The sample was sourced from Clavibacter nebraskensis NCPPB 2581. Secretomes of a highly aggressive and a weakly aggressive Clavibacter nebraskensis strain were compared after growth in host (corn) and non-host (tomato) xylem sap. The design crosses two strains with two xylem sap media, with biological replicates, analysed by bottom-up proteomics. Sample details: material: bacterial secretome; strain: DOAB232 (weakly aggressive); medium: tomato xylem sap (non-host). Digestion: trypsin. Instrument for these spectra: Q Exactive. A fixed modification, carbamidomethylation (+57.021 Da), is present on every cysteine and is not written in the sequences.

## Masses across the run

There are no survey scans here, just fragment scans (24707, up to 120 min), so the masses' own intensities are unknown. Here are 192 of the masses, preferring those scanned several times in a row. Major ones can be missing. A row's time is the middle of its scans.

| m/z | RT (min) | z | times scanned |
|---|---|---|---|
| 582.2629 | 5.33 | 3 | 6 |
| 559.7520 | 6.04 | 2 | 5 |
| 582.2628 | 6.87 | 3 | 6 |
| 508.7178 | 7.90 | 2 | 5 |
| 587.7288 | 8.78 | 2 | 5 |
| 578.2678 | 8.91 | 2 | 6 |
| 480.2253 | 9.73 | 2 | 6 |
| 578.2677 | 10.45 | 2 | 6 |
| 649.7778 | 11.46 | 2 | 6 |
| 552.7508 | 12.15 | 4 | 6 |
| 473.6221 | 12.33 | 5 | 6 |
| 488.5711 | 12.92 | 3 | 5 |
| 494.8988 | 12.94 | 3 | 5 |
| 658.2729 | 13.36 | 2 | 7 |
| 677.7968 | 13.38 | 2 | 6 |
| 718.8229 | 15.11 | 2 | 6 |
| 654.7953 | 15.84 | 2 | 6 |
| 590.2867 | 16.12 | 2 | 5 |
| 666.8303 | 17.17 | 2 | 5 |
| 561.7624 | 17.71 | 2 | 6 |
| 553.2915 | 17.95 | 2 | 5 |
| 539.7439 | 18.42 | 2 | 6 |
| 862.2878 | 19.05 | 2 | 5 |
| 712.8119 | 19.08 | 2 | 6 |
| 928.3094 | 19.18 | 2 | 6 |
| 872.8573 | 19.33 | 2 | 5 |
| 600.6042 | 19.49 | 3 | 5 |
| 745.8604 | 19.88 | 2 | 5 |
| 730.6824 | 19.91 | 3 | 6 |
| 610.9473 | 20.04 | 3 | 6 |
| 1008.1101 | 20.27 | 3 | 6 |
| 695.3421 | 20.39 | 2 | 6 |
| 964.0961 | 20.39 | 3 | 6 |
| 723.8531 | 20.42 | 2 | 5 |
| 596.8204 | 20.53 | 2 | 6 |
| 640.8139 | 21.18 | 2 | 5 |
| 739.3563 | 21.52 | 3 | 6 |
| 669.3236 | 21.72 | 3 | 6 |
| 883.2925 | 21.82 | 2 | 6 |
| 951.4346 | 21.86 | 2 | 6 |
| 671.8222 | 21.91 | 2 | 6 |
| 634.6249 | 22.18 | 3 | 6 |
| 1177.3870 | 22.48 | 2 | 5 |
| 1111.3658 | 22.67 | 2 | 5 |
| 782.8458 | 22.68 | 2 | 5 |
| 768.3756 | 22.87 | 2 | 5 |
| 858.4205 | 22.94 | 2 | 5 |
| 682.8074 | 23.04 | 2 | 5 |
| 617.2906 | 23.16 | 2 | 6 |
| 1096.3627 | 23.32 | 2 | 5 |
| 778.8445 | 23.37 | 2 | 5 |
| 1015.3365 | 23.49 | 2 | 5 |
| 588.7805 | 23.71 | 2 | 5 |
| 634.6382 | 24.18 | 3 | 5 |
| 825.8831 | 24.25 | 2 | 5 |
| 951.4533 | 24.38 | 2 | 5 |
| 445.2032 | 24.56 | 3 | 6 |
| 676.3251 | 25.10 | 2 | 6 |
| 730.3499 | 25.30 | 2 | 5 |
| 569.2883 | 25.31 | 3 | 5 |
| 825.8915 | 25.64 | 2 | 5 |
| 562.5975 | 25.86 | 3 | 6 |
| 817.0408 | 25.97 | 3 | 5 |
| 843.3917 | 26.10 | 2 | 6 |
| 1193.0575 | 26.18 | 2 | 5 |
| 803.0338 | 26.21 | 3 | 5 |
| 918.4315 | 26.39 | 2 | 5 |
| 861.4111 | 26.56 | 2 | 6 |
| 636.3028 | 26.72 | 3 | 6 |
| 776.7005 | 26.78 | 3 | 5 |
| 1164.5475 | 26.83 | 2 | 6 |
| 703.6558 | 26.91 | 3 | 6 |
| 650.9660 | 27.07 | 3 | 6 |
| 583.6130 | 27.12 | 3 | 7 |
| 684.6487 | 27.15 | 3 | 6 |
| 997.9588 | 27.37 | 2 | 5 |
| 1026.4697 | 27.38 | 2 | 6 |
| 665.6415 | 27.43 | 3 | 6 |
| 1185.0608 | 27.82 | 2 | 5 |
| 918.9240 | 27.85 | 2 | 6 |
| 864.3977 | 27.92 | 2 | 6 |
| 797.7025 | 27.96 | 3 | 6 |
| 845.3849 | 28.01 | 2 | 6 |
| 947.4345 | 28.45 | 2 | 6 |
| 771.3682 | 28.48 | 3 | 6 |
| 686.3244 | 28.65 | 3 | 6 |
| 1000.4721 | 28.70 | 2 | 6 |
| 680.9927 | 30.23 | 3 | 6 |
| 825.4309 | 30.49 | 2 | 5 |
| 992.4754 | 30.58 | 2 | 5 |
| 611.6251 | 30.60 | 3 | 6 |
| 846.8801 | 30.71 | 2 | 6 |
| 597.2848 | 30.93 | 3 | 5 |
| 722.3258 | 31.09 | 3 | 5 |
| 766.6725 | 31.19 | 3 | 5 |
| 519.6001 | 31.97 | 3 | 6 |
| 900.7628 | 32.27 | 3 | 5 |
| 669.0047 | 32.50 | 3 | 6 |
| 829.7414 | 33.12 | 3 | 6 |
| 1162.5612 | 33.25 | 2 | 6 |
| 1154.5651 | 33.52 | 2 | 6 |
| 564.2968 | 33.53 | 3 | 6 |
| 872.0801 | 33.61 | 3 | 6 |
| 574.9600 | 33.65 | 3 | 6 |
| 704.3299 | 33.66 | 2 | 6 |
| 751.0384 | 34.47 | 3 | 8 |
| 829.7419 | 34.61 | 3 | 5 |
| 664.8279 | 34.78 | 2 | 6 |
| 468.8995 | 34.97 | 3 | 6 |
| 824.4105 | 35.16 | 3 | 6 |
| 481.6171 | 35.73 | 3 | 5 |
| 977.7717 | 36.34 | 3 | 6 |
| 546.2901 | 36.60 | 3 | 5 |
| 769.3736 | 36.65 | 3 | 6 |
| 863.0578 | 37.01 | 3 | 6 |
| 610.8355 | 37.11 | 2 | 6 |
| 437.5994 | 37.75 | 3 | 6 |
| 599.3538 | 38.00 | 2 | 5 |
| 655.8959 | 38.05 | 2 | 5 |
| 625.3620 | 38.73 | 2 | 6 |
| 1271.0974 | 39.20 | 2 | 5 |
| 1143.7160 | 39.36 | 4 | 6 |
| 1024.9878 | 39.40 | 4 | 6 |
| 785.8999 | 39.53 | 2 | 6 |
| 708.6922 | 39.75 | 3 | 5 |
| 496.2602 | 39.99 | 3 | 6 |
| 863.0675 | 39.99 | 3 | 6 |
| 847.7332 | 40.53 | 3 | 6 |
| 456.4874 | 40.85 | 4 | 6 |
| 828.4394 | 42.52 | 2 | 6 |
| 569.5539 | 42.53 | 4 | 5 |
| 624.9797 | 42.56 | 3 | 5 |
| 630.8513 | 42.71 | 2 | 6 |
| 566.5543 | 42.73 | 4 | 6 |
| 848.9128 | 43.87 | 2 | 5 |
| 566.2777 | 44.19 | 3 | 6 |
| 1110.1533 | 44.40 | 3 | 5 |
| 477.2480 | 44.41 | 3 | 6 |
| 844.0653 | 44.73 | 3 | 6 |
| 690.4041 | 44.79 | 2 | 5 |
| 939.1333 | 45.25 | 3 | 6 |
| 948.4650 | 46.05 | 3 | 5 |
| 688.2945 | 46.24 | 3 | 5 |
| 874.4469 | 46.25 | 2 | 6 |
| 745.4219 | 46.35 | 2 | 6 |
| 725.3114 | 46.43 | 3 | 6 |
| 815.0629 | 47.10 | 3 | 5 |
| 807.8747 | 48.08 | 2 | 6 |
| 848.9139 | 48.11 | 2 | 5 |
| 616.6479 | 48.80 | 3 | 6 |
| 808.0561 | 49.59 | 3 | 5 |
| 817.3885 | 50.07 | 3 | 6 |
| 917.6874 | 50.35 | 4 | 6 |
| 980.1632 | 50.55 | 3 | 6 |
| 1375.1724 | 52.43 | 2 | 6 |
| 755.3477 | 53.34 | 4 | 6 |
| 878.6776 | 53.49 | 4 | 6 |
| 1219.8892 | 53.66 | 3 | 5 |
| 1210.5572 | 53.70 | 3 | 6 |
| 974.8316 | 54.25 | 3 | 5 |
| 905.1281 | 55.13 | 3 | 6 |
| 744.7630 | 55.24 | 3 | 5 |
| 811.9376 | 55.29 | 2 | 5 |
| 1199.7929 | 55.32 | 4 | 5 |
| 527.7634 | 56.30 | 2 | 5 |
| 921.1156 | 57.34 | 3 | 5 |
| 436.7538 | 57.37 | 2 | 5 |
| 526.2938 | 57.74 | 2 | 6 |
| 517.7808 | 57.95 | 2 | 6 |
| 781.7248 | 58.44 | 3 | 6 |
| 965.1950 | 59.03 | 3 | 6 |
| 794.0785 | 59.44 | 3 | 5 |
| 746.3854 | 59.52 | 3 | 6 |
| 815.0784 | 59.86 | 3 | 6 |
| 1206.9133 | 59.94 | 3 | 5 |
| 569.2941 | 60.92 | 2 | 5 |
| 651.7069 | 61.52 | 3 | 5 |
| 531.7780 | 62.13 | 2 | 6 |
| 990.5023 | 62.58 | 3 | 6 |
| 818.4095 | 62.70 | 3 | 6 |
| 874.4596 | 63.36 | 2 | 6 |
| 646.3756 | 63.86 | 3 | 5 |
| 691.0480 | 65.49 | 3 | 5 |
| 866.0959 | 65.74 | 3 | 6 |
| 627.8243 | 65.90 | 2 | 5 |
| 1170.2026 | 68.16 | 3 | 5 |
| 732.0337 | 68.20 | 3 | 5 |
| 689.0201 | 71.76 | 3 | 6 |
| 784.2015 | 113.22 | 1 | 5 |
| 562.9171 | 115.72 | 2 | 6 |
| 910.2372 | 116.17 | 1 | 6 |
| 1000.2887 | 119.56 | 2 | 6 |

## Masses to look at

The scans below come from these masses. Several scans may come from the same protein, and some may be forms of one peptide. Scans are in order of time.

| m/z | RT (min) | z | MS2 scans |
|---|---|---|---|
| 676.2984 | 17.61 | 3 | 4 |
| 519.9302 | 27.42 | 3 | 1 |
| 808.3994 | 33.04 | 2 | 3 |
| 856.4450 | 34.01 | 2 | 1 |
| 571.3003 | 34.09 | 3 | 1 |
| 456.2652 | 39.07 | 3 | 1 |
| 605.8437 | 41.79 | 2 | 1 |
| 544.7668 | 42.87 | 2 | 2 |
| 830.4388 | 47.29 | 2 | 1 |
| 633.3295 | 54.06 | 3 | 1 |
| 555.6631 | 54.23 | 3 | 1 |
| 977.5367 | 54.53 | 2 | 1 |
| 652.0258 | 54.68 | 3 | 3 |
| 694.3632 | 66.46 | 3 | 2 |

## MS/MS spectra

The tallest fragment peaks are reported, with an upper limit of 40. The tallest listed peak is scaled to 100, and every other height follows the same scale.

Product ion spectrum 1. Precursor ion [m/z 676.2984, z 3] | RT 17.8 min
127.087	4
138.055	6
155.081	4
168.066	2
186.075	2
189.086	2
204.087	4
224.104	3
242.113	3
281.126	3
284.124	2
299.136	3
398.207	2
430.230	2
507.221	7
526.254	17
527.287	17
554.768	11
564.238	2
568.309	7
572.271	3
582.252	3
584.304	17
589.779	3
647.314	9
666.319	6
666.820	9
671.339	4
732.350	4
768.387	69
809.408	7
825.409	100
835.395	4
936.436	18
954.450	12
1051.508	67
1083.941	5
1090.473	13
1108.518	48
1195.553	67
Peak annotations: none made
Matches: unassigned

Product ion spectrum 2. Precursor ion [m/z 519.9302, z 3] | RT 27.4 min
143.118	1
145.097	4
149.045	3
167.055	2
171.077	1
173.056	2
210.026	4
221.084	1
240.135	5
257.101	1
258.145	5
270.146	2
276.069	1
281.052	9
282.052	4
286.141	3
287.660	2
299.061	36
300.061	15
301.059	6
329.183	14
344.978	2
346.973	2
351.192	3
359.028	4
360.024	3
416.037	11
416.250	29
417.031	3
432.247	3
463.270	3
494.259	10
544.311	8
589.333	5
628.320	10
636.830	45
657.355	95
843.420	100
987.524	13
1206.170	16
Peak annotations: none made
Matches: no confident match

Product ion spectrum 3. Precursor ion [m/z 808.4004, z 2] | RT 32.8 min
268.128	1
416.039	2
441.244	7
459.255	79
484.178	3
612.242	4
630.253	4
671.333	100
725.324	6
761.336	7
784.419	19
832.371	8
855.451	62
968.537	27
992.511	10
Peak annotations:
671.333 y7
459.255 y5
855.451 y9
968.537 y10
784.419 y8
832.371 b11
761.336 b10
441.244 y5-H2O
630.253 b9-H2O
Matches:
  SSGSGGSGAIAIPDPGSAK | 90%
Source protein: Conserved secreted protein (CMN_01361, A0AAI8ZHC0)

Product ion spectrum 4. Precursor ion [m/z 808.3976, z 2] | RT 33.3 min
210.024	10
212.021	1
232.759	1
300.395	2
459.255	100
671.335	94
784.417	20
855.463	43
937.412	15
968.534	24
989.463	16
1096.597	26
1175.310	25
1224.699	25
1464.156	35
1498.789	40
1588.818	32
The same precursor as scan 3. The peaks in common include scan 3's y5, y7, y8, y9 and y10.
Peak annotations:
459.255 y5
671.335 y7
855.463 y9
1096.597 y12
968.534 y10
784.417 y8
Matches:
  SSGSGGSGAIAIPDPGSAK | 90%
Source protein: Conserved secreted protein (CMN_01361, A0AAI8ZHC0)

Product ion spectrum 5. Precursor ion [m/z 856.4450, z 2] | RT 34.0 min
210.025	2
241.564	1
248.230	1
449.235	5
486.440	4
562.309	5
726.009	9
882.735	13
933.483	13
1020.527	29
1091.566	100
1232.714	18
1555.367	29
Peak annotations:
1091.566 y11
1020.527 y10
933.483 y9
562.309 y5
449.235 y4
Matches:
  VYSGTIASGSQVINSTK | 90%
Source protein: Elongation factor G (fusA, A0AAI9ELE2)

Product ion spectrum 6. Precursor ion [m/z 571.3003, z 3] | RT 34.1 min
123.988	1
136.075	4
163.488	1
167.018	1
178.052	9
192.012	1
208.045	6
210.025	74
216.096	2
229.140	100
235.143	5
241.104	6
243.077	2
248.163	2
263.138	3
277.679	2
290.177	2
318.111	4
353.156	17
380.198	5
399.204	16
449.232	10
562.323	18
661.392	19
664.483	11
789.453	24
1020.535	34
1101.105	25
Same neutral mass as scan 5, in a different charge state and at about the same time. Recurring here: scan 5's y4, y5 and y10.
Peak annotations:
1020.535 y10
789.453 y7
661.392 y6
562.323 y5
449.232 y4
235.143 a2
136.075 Imm-Y
263.138 b2
248.163 y2
Matches:
  VYSGTIASGSQVINSTK | 90%
Source protein: Elongation factor G (fusA, A0AAI9ELE2)

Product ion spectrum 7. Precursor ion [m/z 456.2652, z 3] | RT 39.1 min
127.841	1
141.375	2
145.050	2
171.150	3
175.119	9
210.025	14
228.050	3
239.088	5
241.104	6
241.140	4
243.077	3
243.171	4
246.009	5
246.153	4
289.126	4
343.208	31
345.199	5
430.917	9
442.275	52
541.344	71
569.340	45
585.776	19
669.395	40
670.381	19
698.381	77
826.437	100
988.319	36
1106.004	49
Peak annotations:
826.437 b7
698.381 b6
541.344 y5
442.275 y4
569.340 b5
669.395 y6
343.208 y3
175.119 y1
246.153 y2
Matches:
  RGLELEQVVPAR | 99%
Source protein: Small ribosomal subunit protein uS5 (rpsE, A0AAI8ZK75)

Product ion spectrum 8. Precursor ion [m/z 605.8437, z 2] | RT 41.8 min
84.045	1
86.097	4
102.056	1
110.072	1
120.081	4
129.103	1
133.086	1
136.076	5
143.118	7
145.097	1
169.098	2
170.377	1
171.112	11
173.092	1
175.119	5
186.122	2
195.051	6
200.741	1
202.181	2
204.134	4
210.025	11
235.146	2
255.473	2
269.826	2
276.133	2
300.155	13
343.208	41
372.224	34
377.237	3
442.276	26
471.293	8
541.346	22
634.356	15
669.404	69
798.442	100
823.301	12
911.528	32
Against scan 7, this peptide measures about 156.10 Da lighter. Recurring here: scan 7's y1, y3, y4, y5 and y6.
Peak annotations:
798.442 y7
669.404 y6
343.208 y3
911.528 y8
442.276 y4
541.346 y5
300.155 b3
171.112 b2
143.118 a2
175.119 y1
86.097 Imm-L/I
169.098 int PA
84.045 Imm-E-H2O
102.056 Imm-E
Matches:
  GLELEQVVPAR | 99%
Source protein: Small ribosomal subunit protein uS5 (rpsE, A0AAI8ZK75)

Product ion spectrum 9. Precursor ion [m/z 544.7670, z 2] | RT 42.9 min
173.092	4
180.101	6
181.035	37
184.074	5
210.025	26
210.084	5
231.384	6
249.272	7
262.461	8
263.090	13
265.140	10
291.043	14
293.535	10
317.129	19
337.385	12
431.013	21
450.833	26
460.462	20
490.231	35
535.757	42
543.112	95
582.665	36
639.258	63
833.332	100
Peak annotations: none made
Matches: no peptide assigned

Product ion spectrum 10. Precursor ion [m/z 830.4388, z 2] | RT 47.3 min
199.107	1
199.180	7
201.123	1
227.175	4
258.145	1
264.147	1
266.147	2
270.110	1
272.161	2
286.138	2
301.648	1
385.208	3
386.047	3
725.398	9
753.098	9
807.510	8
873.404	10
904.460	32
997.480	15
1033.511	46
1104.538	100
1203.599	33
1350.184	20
Peak annotations:
1104.538 y10
1033.511 y9
1203.599 y11
904.460 y8
199.180 a2
227.175 b2
272.161 int TVA
201.123 int TV
258.145 y2-H2O
Matches:
  LLETVAETDDALLEK | 90%
Source protein: Elongation factor G (fusA, A0AAI9ELE2)

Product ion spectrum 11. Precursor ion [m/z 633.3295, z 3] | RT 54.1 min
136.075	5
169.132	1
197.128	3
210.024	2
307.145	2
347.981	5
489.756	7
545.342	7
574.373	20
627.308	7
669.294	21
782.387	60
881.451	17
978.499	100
Peak annotations:
978.499 y9
782.387 y7
669.294 y6
881.451 y8
489.756 y9++
627.308 b6-NH3
136.075 Imm-Y
197.128 b2-H2O
Matches:
  LTVNSEIYPVLCGSAFK | 90%
Source protein: Elongation factor G (fusA, A0AAI9ELE2)

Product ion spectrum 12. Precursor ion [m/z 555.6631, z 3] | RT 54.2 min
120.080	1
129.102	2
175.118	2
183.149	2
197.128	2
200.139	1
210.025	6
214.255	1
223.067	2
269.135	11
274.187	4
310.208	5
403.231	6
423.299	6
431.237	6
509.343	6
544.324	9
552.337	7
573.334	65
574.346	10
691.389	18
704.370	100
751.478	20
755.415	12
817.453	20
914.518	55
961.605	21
Peak annotations:
704.370 y6
573.334 y5
914.518 y8
961.605 b9
751.478 b7
817.453 y7
552.337 int PVLLE
509.343 b5
403.231 y3
274.187 y2
175.118 y1
197.128 int PV
200.139 b2
Matches:
  AKPVLLEPLMAVEVR | 99%
Source protein: Elongation factor G (fusA, A0AAI9ELE2)

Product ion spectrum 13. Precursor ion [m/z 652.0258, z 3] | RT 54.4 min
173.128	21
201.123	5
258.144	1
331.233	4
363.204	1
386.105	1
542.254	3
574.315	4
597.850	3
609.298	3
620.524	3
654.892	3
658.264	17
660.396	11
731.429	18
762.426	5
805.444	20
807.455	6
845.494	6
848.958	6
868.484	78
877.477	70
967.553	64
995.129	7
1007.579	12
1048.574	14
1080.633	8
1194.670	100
Peak annotations:
1194.670 y11
868.484 y8
877.477 y17++
967.553 y9
173.128 a2
805.444 y15++
731.429 y7
660.396 y6
1080.633 y10
848.958 y16++
201.123 b2
331.233 y3
597.850 y11++
258.144 b3
Matches:
  SLGSSNTINIVHATVEALK | 99%
Source protein: Small ribosomal subunit protein uS5 (rpsE, A0AAI8ZK75)

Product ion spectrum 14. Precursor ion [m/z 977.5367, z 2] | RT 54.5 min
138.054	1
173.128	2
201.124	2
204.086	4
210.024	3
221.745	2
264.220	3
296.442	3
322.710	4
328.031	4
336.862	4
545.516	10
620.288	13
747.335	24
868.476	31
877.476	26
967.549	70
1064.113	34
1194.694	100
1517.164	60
Same neutral mass as scan 13, in a different charge state and at about the same time. Recurring here: that scan's b2, y8, y9, y11 and y17++.
Peak annotations:
1194.694 y11
967.549 y9
868.476 y8
877.476 y17++
173.128 a2
201.124 b2
Matches:
  SLGSSNTINIVHATVEALK | 60%
Source protein: Small ribosomal subunit protein uS5 (rpsE, A0AAI8ZK75), if the peptide is right

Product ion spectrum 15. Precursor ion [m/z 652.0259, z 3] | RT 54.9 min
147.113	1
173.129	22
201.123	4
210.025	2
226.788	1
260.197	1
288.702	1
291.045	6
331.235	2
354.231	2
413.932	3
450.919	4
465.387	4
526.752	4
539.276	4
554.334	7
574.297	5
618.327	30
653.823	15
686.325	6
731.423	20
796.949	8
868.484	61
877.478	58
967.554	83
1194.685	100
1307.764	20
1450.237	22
Same precursor as scan 13. Recurring here: that scan's b2, y3, y7, y8, y9, y11 and y17++.
Peak annotations:
1194.685 y11
967.554 y9
868.484 y8
877.478 y17++
173.129 a2
731.423 y7
1307.764 y12
201.123 b2
331.235 y3
260.197 y2
147.113 y1
Matches:
  SLGSSNTINIVHATVEALK | 99%
Source protein: Small ribosomal subunit protein uS5 (rpsE, A0AAI8ZK75)

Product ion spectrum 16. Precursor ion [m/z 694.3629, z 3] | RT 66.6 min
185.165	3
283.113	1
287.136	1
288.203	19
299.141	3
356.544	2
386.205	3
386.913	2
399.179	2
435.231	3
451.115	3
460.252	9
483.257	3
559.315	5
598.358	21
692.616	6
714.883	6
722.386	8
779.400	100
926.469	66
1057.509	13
Peak annotations:
779.400 y7
926.469 y8
598.358 b6
288.203 y2
1057.509 y9
460.252 y4
722.386 y6
559.315 y5
185.165 a2
386.205 y3-NH3
287.136 int TAN
Matches:
  VITANVPLSEMFGYVGDLR | 90%
Source protein: Elongation factor G (fusA, A0AAI9ELE2)

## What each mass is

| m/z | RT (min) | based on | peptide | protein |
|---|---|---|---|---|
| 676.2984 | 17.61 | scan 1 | unknown | - |
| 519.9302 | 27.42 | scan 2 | unknown | - |
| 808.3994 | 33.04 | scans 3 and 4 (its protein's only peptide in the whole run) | SSGSGGSGAIAIPDPGSAK | Conserved secreted protein (A0AAI8ZHC0) (rests on one peptide) |
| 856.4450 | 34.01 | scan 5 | VYSGTIASGSQVINSTK | fusA |
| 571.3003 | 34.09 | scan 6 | VYSGTIASGSQVINSTK | fusA |
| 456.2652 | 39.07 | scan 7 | RGLELEQVVPAR | rpsE |
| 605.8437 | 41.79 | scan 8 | GLELEQVVPAR | rpsE |
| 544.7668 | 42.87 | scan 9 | unknown | - |
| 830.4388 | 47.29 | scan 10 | LLETVAETDDALLEK | fusA |
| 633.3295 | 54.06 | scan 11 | LTVNSEIYPVLCGSAFK | fusA |
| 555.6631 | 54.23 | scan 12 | AKPVLLEPLMAVEVR | fusA |
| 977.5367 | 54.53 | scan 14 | SLGSSNTINIVHATVEALK (uncertain) | rpsE, if the peptide is right |
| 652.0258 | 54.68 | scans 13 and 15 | SLGSSNTINIVHATVEALK | rpsE |
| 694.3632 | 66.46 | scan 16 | VITANVPLSEMFGYVGDLR | fusA |

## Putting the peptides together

- Scans 5, 6, 10, 11, 12 and 16: 5 peptides of Elongation factor G (fusA, A0AAI9ELE2). These scans cover residues 222-236, 255-271, 338-354, 607-621 and 652-670 of its 704 residues.
- Scans 7, 8, 13 and 15: 3 peptides of Small ribosomal subunit protein uS5 (rpsE, A0AAI8ZK75). These scans cover residues 165-183 and 195-206 of its 221 residues. Scan 14 may belong here too.